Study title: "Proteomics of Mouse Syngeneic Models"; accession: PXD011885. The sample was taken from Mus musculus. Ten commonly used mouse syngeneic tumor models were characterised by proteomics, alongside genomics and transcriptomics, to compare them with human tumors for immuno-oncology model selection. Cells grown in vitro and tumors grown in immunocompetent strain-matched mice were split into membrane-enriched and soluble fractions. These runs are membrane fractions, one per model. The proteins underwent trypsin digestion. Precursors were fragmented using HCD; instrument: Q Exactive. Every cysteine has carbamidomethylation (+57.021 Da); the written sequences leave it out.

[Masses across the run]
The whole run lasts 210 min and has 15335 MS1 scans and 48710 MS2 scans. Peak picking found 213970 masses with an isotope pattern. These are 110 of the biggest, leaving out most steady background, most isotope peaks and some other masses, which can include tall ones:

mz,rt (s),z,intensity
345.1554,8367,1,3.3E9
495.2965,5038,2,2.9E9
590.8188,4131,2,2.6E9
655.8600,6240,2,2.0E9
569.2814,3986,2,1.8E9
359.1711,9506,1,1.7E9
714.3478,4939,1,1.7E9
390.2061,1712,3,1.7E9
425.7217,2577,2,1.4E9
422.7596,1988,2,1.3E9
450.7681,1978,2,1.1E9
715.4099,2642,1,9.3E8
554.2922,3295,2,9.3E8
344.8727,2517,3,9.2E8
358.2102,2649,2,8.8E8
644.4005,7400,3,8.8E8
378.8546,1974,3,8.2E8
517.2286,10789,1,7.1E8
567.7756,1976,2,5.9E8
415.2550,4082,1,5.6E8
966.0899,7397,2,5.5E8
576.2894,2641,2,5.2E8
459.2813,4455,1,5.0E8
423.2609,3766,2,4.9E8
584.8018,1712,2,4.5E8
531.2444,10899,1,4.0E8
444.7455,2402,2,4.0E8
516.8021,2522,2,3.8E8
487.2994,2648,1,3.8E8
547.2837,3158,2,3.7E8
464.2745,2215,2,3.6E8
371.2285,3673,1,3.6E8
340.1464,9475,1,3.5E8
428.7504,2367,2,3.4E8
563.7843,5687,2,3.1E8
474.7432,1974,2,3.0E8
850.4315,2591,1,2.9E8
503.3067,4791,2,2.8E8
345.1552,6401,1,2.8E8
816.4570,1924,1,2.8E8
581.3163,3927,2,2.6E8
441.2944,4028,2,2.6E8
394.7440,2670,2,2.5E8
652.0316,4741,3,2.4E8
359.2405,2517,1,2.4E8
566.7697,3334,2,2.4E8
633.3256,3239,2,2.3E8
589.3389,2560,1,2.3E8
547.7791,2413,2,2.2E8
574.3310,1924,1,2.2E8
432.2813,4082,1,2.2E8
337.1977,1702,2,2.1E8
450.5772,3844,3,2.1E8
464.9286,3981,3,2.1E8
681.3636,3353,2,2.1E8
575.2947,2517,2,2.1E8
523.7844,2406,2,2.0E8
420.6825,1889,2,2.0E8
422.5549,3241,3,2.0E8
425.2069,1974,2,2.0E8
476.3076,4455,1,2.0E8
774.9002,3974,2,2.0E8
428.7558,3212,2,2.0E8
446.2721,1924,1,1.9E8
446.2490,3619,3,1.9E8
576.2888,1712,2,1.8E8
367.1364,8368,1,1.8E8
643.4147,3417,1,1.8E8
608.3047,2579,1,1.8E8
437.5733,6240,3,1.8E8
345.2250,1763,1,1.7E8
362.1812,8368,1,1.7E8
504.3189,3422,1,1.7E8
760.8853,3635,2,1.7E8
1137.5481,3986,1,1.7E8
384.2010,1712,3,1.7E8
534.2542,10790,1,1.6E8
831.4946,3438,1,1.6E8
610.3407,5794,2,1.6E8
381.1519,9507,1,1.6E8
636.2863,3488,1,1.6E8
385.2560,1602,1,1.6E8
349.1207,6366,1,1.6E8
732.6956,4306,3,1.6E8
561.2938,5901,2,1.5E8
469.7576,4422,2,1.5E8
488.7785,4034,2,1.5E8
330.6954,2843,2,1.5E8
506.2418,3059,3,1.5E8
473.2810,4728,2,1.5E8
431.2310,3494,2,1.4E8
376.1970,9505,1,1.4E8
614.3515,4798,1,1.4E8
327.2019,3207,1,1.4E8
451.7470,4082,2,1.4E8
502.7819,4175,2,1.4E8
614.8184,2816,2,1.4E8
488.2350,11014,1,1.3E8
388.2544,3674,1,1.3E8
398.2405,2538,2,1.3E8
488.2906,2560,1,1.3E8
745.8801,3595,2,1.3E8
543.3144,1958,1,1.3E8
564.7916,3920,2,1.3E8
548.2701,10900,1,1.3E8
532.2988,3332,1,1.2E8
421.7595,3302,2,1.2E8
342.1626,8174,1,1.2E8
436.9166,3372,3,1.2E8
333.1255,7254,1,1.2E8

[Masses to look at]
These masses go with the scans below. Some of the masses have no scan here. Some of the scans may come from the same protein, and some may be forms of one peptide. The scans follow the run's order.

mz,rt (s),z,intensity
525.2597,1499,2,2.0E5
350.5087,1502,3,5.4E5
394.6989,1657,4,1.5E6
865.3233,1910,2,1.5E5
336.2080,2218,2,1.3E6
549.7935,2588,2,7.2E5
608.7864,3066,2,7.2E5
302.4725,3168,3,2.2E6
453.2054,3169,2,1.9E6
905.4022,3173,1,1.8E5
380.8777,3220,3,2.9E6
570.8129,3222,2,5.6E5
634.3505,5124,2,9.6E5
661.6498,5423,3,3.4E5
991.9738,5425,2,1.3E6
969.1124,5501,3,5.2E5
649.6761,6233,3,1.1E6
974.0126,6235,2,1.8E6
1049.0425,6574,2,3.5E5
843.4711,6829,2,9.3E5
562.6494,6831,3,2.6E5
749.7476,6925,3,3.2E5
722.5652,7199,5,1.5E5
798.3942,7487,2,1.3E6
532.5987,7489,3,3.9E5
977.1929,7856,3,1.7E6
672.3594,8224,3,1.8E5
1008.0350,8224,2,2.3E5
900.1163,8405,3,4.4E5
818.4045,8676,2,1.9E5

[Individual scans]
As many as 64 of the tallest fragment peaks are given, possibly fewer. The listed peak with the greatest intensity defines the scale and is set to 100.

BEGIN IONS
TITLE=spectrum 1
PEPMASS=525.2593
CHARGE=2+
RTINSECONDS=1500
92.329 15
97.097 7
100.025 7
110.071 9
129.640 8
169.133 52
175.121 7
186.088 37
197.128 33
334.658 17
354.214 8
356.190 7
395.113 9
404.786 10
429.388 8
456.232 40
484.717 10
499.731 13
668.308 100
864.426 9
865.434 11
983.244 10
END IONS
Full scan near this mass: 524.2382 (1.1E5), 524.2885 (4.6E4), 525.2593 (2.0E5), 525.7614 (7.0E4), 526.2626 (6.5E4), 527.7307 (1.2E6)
Best match: ANPVPDGHSR
How sure: 0.90
Fragment ions: {"110.071": "immonium H", "169.133": "internal PV-CO", "175.121": "y1", "186.088": "b2", "197.128": "internal PV", "334.658": "y6^2", "456.232": "y4", "668.308": "y6", "864.426": "y8"}

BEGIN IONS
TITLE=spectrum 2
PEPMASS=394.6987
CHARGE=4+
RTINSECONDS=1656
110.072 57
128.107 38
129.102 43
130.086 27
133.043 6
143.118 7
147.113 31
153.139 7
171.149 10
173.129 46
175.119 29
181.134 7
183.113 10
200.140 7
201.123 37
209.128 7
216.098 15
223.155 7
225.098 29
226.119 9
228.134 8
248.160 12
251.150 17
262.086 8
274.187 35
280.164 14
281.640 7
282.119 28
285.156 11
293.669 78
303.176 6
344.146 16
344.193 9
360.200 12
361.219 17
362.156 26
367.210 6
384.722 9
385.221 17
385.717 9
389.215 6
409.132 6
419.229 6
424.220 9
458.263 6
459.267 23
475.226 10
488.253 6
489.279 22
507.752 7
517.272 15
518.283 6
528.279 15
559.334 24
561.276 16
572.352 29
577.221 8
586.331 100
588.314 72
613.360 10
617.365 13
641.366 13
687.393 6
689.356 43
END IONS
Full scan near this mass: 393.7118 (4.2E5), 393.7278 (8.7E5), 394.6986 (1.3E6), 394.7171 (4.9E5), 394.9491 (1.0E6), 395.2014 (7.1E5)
Best match: SHHVTCELHQVTK
How sure: 0.90
Fragment ions: {"110.072": "immonium H", "129.102": "y1-H2O", "130.086": "y1-NH3", "133.043": "immonium C(cam)", "147.113": "y1", "225.098": "b2", "248.160": "y2", "281.640": "b5^2", "344.146": "b3-H2O", "362.156": "b3", "419.229": "y7-NH3^2", "458.263": "y4-NH3", "507.752": "y8^2"}

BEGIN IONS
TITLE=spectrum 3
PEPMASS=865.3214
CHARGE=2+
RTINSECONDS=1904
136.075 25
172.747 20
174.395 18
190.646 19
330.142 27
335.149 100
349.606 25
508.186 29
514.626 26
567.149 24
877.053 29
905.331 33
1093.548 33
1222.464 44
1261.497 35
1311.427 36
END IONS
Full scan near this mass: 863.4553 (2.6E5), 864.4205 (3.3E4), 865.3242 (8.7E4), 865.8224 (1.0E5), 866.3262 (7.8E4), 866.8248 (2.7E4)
Best match: SPYCSTEGTHCDCR
How sure: 0.60
Fragment ions: {"136.075": "immonium Y", "330.142": "b3-H2O", "335.149": "y2", "508.186": "b4", "905.331": "y7", "1222.464": "y10"}

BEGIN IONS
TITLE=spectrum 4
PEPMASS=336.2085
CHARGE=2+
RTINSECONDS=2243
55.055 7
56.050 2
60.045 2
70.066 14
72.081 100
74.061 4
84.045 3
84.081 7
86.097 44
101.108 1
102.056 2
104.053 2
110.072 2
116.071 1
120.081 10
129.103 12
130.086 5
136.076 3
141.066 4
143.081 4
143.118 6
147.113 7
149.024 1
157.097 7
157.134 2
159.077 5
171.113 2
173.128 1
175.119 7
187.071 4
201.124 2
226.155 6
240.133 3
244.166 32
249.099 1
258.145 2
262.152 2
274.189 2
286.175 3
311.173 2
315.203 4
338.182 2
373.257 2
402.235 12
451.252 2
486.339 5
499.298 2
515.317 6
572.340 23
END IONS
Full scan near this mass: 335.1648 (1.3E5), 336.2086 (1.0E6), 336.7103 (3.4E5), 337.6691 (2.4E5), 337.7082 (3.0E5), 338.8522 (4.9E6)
Best match: VGISAPK
How sure: 0.99
Fragment ions: {"60.045": "immonium S", "70.066": "immonium P", "72.081": "immonium V", "84.081": "immonium K-NH3", "86.097": "immonium L/I", "101.108": "immonium K", "129.103": "a2", "130.086": "y1-NH3", "141.066": "internal SA-H2O", "143.118": "internal GI-CO", "147.113": "y1", "157.097": "b2", "159.077": "internal SA", "171.113": "internal GI", "173.128": "internal IS-CO", "201.124": "internal IS", "226.155": "y2-H2O", "240.133": "internal GIS-H2O", "244.166": "y2", "258.145": "internal GIS", "315.203": "y3", "402.235": "y4", "515.317": "y5", "572.340": "y6"}

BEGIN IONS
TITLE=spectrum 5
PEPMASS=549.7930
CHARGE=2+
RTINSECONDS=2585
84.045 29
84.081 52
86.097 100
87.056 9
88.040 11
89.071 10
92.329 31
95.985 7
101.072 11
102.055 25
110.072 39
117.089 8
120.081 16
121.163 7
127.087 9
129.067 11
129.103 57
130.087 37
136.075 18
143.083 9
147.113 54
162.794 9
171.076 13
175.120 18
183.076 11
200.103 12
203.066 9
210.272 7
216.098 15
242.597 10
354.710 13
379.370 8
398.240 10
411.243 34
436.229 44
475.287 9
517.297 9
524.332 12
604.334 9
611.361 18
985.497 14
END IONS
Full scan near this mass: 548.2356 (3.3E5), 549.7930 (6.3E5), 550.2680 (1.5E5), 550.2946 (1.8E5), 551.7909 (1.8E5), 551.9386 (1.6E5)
Best match: unassigned

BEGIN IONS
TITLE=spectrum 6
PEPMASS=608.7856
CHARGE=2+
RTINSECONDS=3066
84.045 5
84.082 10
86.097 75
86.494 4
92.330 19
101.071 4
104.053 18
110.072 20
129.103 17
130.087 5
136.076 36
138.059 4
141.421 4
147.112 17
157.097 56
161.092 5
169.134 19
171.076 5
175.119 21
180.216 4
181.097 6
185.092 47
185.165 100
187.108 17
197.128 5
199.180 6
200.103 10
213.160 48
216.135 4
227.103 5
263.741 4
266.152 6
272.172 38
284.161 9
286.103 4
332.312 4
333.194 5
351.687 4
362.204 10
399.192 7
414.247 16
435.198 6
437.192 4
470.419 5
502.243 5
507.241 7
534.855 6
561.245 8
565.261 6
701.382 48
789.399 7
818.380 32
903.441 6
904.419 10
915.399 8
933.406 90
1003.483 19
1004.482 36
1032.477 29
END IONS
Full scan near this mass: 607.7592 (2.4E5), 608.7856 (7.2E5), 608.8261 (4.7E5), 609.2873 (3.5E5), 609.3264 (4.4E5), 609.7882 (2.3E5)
Best match: SPVN[+0.9840]GSLCEPR
How sure: 0.99
Fragment ions: {"84.045": "immonium E-H2O", "86.097": "immonium L/I", "157.097": "a2", "169.134": "internal PV-CO", "175.119": "y1", "185.092": "b2", "197.128": "internal PV", "227.103": "internal EP", "266.152": "b3-H2O", "272.172": "y2", "284.161": "b3", "561.245": "y4", "818.380": "y7", "915.399": "y8-H2O", "933.406": "y8", "1032.477": "y9"}

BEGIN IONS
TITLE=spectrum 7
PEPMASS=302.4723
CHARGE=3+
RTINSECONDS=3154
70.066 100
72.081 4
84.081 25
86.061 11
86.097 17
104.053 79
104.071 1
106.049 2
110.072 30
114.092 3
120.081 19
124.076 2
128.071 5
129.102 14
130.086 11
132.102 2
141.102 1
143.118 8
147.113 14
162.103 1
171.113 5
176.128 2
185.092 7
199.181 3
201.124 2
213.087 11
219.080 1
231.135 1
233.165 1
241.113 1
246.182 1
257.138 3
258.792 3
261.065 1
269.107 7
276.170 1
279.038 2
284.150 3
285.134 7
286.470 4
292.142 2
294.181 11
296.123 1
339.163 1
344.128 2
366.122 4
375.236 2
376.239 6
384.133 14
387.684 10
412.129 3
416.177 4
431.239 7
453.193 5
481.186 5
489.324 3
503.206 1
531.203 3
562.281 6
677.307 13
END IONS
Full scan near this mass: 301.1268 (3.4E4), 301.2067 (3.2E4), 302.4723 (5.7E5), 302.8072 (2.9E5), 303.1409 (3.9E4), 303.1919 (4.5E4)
Best match: MPDMHFK
How sure: 0.99
Fragment ions: {"70.066": "immonium P", "84.081": "immonium K-NH3", "104.053": "immonium M", "110.072": "immonium H", "120.081": "immonium F", "129.102": "y1-H2O", "130.086": "y1-NH3", "147.113": "y1", "185.092": "internal PD-CO", "213.087": "internal PD", "241.113": "internal MH-CO", "257.138": "internal HF-CO", "258.792": "y6^3", "269.107": "internal MH", "276.170": "y2-H2O", "285.134": "internal HF", "294.181": "y2", "344.128": "b3", "384.133": "internal DMH", "387.684": "y6^2", "416.177": "internal MHF", "431.239": "y3", "481.186": "internal PDMH", "531.203": "internal DMHF", "562.281": "y4", "677.307": "y5"}

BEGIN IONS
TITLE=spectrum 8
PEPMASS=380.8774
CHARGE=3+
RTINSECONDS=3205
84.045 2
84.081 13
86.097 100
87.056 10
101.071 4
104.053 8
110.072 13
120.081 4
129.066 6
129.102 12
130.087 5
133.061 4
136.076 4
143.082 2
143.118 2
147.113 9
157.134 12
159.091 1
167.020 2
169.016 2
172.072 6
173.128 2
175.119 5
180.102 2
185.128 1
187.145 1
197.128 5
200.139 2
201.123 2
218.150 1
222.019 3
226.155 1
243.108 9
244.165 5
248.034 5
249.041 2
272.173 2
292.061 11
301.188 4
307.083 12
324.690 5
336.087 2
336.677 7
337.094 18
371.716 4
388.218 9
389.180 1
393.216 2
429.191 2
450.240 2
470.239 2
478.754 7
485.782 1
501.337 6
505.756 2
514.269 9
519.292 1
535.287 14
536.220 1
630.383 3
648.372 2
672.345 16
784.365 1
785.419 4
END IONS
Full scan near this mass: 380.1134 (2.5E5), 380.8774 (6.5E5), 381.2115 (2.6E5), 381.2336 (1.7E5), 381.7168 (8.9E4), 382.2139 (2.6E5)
Best match: LAGNLHFSGPK
How sure: 0.99
Fragment ions: {"84.081": "immonium K-NH3", "86.097": "immonium L/I", "87.056": "immonium N", "101.071": "internal AG-CO", "110.072": "immonium H", "120.081": "immonium F", "129.066": "internal AG", "129.102": "y1-H2O", "130.087": "y1-NH3", "147.113": "y1", "157.134": "a2", "172.072": "internal GN", "185.128": "b2", "226.155": "y2-H2O", "243.108": "internal AGN", "244.165": "y2", "301.188": "y3", "336.677": "y6^2", "388.218": "y4", "389.180": "internal FSGP", "393.216": "y7^2", "429.191": "internal HFSG", "450.240": "y8^2", "470.239": "y9-NH3^2", "478.754": "y9^2", "505.756": "y10-NH3^2", "514.269": "y10^2", "535.287": "y5", "672.345": "y6"}

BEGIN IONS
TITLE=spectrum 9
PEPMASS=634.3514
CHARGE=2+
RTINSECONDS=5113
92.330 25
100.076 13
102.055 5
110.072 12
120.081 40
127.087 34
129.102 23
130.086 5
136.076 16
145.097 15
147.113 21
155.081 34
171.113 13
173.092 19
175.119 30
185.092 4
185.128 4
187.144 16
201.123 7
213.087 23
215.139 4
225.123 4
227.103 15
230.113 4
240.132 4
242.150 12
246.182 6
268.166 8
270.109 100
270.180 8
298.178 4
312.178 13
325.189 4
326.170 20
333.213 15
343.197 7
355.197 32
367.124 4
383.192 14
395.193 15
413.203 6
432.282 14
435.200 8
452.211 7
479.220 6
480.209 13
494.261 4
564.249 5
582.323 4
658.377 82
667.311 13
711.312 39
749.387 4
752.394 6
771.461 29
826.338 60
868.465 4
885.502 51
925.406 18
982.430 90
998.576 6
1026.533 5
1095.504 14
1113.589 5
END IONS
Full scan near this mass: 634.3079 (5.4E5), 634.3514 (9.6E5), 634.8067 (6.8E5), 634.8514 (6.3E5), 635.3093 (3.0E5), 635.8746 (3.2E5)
Best match: GPDINLPEVSVK
How sure: 0.99
Fragment ions: {"102.055": "immonium E", "127.087": "a2", "129.102": "y1-H2O", "130.086": "y1-NH3", "147.113": "y1", "155.081": "b2", "246.182": "y2", "270.109": "b3", "325.189": "internal NLP", "326.170": "internal PDI", "333.213": "y3", "355.197": "a4", "383.192": "b4", "413.203": "internal PEVS", "432.282": "y4", "479.220": "b5-H2O", "480.209": "b5-NH3", "658.377": "y6", "771.461": "y7", "885.502": "y8"}
Apparently also in the isolation window: ATIGVDFEMER [z=2] - b2 173.092, y1 175.119, b4 343.197, y3 435.200, y5 711.312, y6 826.338, y7 925.406, y8 982.430

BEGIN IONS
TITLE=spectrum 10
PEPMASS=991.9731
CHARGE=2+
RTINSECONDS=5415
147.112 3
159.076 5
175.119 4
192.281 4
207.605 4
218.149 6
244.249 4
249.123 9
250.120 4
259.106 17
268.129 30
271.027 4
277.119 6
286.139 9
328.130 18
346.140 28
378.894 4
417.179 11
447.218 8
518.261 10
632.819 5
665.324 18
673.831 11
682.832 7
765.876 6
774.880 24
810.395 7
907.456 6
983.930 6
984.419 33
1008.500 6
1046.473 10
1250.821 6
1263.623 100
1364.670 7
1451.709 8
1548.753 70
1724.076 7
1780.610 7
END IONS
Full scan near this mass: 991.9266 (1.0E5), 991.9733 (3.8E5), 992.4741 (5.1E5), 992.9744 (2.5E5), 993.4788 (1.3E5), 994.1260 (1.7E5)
Best match: EFSAPSTPTGTLEFAGGDAK
How sure: 0.99
Fragment ions: {"147.112": "y1", "159.076": "internal SA", "218.149": "y2", "249.123": "a2", "259.106": "b2-H2O", "268.129": "internal PST-H2O", "277.119": "b2", "286.139": "internal PST", "346.140": "b3-H2O", "417.179": "b4-H2O", "447.218": "y5", "518.261": "y6", "665.324": "y7", "673.831": "y14-H2O^2", "682.832": "y14^2", "765.876": "y16-H2O^2", "774.880": "y16^2", "810.395": "y17^2", "907.456": "y9", "1008.500": "y10", "1263.623": "y13", "1364.670": "y14", "1451.709": "y15", "1548.753": "y16"}

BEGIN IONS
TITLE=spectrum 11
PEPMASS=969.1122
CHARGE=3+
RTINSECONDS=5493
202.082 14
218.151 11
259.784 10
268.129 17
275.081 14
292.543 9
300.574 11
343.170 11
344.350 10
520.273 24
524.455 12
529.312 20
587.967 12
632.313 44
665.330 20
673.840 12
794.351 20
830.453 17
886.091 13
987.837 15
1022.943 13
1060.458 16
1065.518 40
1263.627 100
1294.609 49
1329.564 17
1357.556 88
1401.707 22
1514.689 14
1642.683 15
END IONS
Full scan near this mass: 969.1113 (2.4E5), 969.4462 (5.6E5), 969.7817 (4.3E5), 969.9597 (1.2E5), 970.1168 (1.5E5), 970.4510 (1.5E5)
Against scan 10, this peptide measures about 922.38 Da heavier. Shared peaks include scan 10's y2, y7 and y13.
Best match: SNSFSDEREFSAPSTPTGTLEFAGGDAK
How sure: 0.60
Fragment ions: {"202.082": "b2", "218.151": "y2", "632.313": "y13^2", "665.330": "y7", "673.840": "y14-H2O^2", "1065.518": "y11", "1263.627": "y13", "1329.564": "a12", "1357.556": "b12", "1642.683": "b15"}

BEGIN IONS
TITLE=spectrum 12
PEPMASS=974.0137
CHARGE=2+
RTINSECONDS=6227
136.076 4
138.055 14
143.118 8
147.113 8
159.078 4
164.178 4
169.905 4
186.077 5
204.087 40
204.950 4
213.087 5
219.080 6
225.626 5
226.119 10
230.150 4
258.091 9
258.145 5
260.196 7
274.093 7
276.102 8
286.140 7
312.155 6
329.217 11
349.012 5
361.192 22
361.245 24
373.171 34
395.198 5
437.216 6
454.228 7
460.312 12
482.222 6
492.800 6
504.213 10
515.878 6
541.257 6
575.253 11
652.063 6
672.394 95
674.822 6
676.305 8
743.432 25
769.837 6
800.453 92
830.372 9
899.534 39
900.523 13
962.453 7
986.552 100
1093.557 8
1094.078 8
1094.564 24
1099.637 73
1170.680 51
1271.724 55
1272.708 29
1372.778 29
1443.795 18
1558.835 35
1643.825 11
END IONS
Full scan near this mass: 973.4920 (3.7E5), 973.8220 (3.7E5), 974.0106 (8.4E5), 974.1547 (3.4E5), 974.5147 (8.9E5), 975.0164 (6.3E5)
Best match: MSGIDATTALSVGAPDVTLK
How sure: 0.99
Fragment ions: {"147.113": "y1", "213.087": "internal PD", "219.080": "b2", "226.119": "internal GAP", "258.091": "b3-H2O", "258.145": "internal SGI", "260.196": "y2", "276.102": "b3", "286.140": "internal GID", "312.155": "internal PDV", "361.245": "y3", "373.171": "internal SGID", "460.312": "y4", "504.213": "b5", "575.253": "b6", "672.394": "y6", "743.432": "y7", "800.453": "y8", "830.372": "b9-H2O", "986.552": "y10", "1099.637": "y11", "1170.680": "y12", "1271.724": "y13", "1372.778": "y14", "1558.835": "y16"}

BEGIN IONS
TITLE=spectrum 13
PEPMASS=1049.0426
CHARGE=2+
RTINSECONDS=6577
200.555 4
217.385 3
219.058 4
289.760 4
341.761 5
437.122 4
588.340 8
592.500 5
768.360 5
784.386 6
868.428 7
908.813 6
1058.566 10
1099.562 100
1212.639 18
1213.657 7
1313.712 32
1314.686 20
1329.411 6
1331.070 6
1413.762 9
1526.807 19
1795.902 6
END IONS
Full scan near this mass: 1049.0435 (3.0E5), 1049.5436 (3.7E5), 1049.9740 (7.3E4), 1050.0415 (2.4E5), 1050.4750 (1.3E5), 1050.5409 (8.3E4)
Best match: GEGLDVNVTLPEGDISISGPK
How sure: 0.90
Fragment ions: {"588.340": "y6", "784.386": "b8", "1099.562": "y11", "1212.639": "y12", "1313.712": "y13", "1526.807": "y15"}

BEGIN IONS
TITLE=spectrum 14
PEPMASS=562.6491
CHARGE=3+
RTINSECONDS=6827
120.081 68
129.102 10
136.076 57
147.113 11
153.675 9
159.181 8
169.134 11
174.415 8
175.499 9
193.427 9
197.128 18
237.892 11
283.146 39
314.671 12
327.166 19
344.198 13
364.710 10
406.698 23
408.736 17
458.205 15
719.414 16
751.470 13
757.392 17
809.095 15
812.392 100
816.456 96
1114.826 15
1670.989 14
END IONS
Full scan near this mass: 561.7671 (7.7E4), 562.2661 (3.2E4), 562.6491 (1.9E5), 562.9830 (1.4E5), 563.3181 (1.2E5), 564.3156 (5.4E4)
Best match: LGDQPVFLPTQMLVK
How sure: 0.90
Fragment ions: {"120.081": "immonium F", "129.102": "y1-H2O", "147.113": "y1", "327.166": "internal PTQ", "344.198": "internal PVF", "408.736": "y7^2", "458.205": "internal PTQM", "719.414": "y6", "757.392": "b7"}

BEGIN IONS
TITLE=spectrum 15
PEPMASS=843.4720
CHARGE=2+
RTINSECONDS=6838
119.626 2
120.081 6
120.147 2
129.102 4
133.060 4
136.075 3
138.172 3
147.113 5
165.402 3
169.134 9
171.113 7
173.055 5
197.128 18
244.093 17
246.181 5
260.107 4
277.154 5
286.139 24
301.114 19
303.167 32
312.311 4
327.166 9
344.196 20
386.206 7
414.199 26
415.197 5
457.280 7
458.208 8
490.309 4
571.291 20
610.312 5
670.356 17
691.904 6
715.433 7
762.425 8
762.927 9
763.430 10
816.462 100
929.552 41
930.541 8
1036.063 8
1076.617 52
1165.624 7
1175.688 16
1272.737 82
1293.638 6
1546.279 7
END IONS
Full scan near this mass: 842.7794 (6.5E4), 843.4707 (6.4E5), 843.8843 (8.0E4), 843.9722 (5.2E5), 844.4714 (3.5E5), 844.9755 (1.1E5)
Best match: LGDQPVFLPTQMLVK
How sure: 0.99
Fragment ions: {"120.081": "immonium F", "129.102": "y1-H2O", "147.113": "y1", "169.134": "internal PV-CO", "171.113": "b2", "173.055": "internal GD", "197.128": "internal PV", "244.093": "internal DQ", "246.181": "y2", "260.107": "internal QM", "286.139": "b3", "301.114": "internal GDQ", "327.166": "internal PTQ", "344.196": "internal PVF", "386.206": "a4", "414.199": "b4", "457.280": "internal PVFL", "458.208": "internal PTQM", "490.309": "y4", "571.291": "internal PTQML", "610.312": "b6", "670.356": "internal PTQMLV", "691.904": "y12-H2O^2", "816.462": "y7", "929.552": "y8", "1076.617": "y9", "1175.688": "y10", "1272.737": "y11"}

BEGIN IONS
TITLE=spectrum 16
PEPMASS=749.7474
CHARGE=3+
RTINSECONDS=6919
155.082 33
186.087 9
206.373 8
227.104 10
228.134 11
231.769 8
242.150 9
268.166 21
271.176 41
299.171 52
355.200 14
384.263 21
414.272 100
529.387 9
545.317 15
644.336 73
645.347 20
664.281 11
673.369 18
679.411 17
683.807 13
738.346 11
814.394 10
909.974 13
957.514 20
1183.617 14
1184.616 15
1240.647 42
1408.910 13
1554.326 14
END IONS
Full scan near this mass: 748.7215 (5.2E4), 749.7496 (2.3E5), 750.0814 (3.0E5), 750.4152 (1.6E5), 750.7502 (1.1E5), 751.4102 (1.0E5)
Best match: IGGALPGISIQGPEGNLQMPGIK
How sure: 0.90
Fragment ions: {"155.082": "internal PG", "186.087": "internal QG", "227.104": "internal PE", "228.134": "b3", "242.150": "internal IQ", "268.166": "internal LPG", "271.176": "a4", "299.171": "b4", "355.200": "internal PGIS", "414.272": "y4", "545.317": "y5", "673.369": "y6", "679.411": "b8", "909.974": "y18-NH3^2", "957.514": "y9", "1183.617": "y11", "1184.616": "y11 isotope", "1240.647": "y12"}

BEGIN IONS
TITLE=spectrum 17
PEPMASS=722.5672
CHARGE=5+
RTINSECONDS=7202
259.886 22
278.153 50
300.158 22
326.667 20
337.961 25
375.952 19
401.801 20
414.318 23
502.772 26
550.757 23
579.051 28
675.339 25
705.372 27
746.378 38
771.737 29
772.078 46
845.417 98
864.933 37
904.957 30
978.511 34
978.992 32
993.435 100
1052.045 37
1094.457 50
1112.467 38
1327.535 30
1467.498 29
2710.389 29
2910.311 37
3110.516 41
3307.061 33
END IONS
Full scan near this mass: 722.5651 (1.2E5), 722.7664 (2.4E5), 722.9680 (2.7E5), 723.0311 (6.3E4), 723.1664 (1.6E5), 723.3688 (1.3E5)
Best match: SDLFFHDYSIAPLFVQENYLHVKPVAAGGDMK
How sure: 0.60
Fragment ions: {"278.153": "y2", "771.737": "y21^3", "772.078": "y21^3 isotope", "845.417": "y9", "864.933": "y16^2", "978.511": "y18^2", "1052.045": "y19^2", "1094.457": "b9-H2O", "1112.467": "b9"}

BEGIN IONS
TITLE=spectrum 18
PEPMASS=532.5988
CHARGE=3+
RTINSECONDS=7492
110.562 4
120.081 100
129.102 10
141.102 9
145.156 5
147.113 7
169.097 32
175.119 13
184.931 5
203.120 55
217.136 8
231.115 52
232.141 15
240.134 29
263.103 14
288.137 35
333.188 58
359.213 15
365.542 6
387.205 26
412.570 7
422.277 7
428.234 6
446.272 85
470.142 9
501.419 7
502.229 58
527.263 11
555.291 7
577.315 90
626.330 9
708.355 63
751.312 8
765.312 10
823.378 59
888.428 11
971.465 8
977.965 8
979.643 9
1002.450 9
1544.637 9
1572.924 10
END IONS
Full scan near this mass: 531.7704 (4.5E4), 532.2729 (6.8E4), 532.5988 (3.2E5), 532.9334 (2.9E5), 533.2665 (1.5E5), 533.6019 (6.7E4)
Best match: MVGVPAAFDMMLTGR
How sure: 0.99
Fragment ions: {"120.081": "immonium F", "141.102": "internal PA-CO", "169.097": "internal PA", "175.119": "y1", "203.120": "a2", "231.115": "b2", "232.141": "y2", "240.134": "internal PAA", "263.103": "internal FD", "288.137": "b3", "333.188": "y3", "359.213": "a4", "387.205": "b4", "446.272": "y4", "502.229": "internal PAAFD", "555.291": "b6", "577.315": "y5", "626.330": "b7", "708.355": "y6", "823.378": "y7", "888.428": "b9"}

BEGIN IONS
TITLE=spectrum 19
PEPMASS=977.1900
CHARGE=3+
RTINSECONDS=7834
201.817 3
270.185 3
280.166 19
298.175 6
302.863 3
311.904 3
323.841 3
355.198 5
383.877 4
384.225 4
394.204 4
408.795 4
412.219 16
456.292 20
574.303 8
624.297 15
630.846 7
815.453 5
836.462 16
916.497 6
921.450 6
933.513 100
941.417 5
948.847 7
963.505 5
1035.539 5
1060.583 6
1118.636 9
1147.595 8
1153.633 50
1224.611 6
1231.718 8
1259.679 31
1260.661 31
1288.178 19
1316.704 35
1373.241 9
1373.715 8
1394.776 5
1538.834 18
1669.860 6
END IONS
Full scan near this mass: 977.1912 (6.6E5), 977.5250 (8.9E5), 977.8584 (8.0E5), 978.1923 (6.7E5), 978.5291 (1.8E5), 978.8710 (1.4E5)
Best match: SPLGGPDPAELLLMGSYLGKPGPPEPALR
How sure: 0.99
Fragment ions: {"270.185": "a3", "280.166": "b3-H2O", "298.175": "b3", "355.198": "b4", "384.225": "a5", "394.204": "b5-H2O", "412.219": "b5", "456.292": "y4", "624.297": "b7", "836.462": "y8", "916.497": "y9-NH3", "933.513": "y9", "1060.583": "y20-H2O^2", "1118.636": "y11", "1147.595": "b12", "1153.633": "y22^2", "1231.718": "y12", "1259.679": "y24^2", "1288.178": "y25^2", "1316.704": "y26^2", "1373.241": "y27^2", "1373.715": "b14-H2O", "1394.776": "y13", "1538.834": "y15", "1669.860": "y16"}

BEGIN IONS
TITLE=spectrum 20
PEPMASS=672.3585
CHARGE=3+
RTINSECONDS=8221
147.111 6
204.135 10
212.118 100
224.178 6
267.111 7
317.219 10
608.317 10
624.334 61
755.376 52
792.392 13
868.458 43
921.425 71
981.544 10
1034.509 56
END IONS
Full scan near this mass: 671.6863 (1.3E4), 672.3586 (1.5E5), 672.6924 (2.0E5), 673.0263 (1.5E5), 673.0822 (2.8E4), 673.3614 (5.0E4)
Against scan 19, this peptide measures about 914.49 Da lighter. Shifted by that mass: scan 19's y11 to 204.135 (y2 here), y12 to 317.219 (y3 here), y15 to 624.334 (y6 here), y16 to 755.376 (y7 here).
Best match: SPLGGPDPAELLLMGSYLGK
How sure: 0.90
Fragment ions: {"147.111": "y1", "204.135": "y2", "317.219": "y3", "624.334": "y6", "755.376": "y7", "792.392": "b9", "868.458": "y8", "921.425": "b10", "981.544": "y9", "1034.509": "b11"}

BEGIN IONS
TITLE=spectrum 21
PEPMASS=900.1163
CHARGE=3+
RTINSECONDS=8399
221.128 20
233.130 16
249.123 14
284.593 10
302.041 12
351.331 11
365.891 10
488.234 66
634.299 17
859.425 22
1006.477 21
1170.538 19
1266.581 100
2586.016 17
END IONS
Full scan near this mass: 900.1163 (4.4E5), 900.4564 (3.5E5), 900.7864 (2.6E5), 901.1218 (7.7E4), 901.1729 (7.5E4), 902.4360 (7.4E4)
Best match: TFVSQPGFVGLEGLPYFLEEPEDK
How sure: 0.60
Fragment ions: {"221.128": "a2", "249.123": "b2", "488.234": "y4", "859.425": "y15-H2O^2", "1006.477": "y8", "1266.581": "y10"}

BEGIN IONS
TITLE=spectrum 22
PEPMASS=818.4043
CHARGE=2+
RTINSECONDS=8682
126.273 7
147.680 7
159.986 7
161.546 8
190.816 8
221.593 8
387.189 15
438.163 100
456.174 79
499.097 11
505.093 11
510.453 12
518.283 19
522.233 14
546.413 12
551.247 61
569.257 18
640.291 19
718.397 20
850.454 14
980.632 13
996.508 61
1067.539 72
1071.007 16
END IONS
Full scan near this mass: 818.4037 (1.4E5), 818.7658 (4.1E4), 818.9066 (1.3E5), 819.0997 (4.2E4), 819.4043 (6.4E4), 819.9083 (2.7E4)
Best match: [-17.0265]-QGADTLAFMSLLEEK
How sure: 0.90
Fragment ions: {"387.189": "y3-H2O", "438.163": "b5-H2O", "456.174": "b5", "518.283": "y4", "551.247": "b6-H2O", "569.257": "b6", "640.291": "b7", "718.397": "y6", "996.508": "y8", "1067.539": "y9"}

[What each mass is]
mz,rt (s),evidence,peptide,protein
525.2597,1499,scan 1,ANPVPDGHSR,Ece1
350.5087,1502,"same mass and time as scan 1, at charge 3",ANPVPDGHSR,Ece1
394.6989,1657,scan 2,SHHVTCELHQVTK,Dynap
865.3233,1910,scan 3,SPYCSTEGTHCDCR (uncertain),"Dynap, if the peptide is right"
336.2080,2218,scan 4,VGISAPK,Ahnak
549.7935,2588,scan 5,unknown,-
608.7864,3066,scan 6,SPVN[+0.9840]GSLCEPR,Pom121
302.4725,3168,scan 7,MPDMHFK,Ahnak
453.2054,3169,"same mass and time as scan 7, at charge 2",MPDMHFK,Ahnak
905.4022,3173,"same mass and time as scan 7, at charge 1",MPDMHFK,Ahnak
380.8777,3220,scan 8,LAGNLHFSGPK,Ahnak
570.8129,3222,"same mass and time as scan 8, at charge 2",LAGNLHFSGPK,Ahnak
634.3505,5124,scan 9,GPDINLPEVSVK,Ahnak
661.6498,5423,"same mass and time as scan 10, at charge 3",EFSAPSTPTGTLEFAGGDAK,Ahnak
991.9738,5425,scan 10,EFSAPSTPTGTLEFAGGDAK,Ahnak
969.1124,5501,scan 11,SNSFSDEREFSAPSTPTGTLEFAGGDAK (uncertain),"Ahnak, if the peptide is right"
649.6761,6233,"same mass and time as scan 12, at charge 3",MSGIDATTALSVGAPDVTLK,Ahnak
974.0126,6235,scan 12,MSGIDATTALSVGAPDVTLK,Ahnak
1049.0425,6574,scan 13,GEGLDVNVTLPEGDISISGPK,Ahnak
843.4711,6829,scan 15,LGDQPVFLPTQMLVK,Axl
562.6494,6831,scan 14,LGDQPVFLPTQMLVK,Axl
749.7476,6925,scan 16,IGGALPGISIQGPEGNLQMPGIK,Ahnak
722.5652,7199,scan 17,SDLFFHDYSIAPLFVQENYLHVKPVAAGGDMK (uncertain),"Rfc1, if the peptide is right"
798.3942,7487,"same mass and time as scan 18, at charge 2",MVGVPAAFDMMLTGR,Hadha
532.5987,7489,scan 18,MVGVPAAFDMMLTGR,Hadha
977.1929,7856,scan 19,SPLGGPDPAELLLMGSYLGKPGPPEPALR,Pom121
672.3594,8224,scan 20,SPLGGPDPAELLLMGSYLGK,Pom121
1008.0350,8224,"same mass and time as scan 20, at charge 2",SPLGGPDPAELLLMGSYLGK,Pom121
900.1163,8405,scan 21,TFVSQPGFVGLEGLPYFLEEPEDK (uncertain),"Axl, if the peptide is right"
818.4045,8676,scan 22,[-17.0265]-QGADTLAFMSLLEEK,Mtx1

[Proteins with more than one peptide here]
- Scans 4, 7, 8, 9, 10, 12, 13 and 16: 8 peptides of AHNAK nucleoprotein (Ahnak, E9Q616). These scans cover residues 644-664, 683-694, 1184-1190, 4708-4714, 5127-5146, 5256-5278, 5386-5396 and 5561-5580 of its 5656 residues. Scan 11 may belong here too.
- Scans 6, 19 and 20: 3 peptides of Nuclear envelope pore membrane protein POM 121 (Pom121, Q8K3Z9). These scans cover residues 105-144 of its 1200 residues.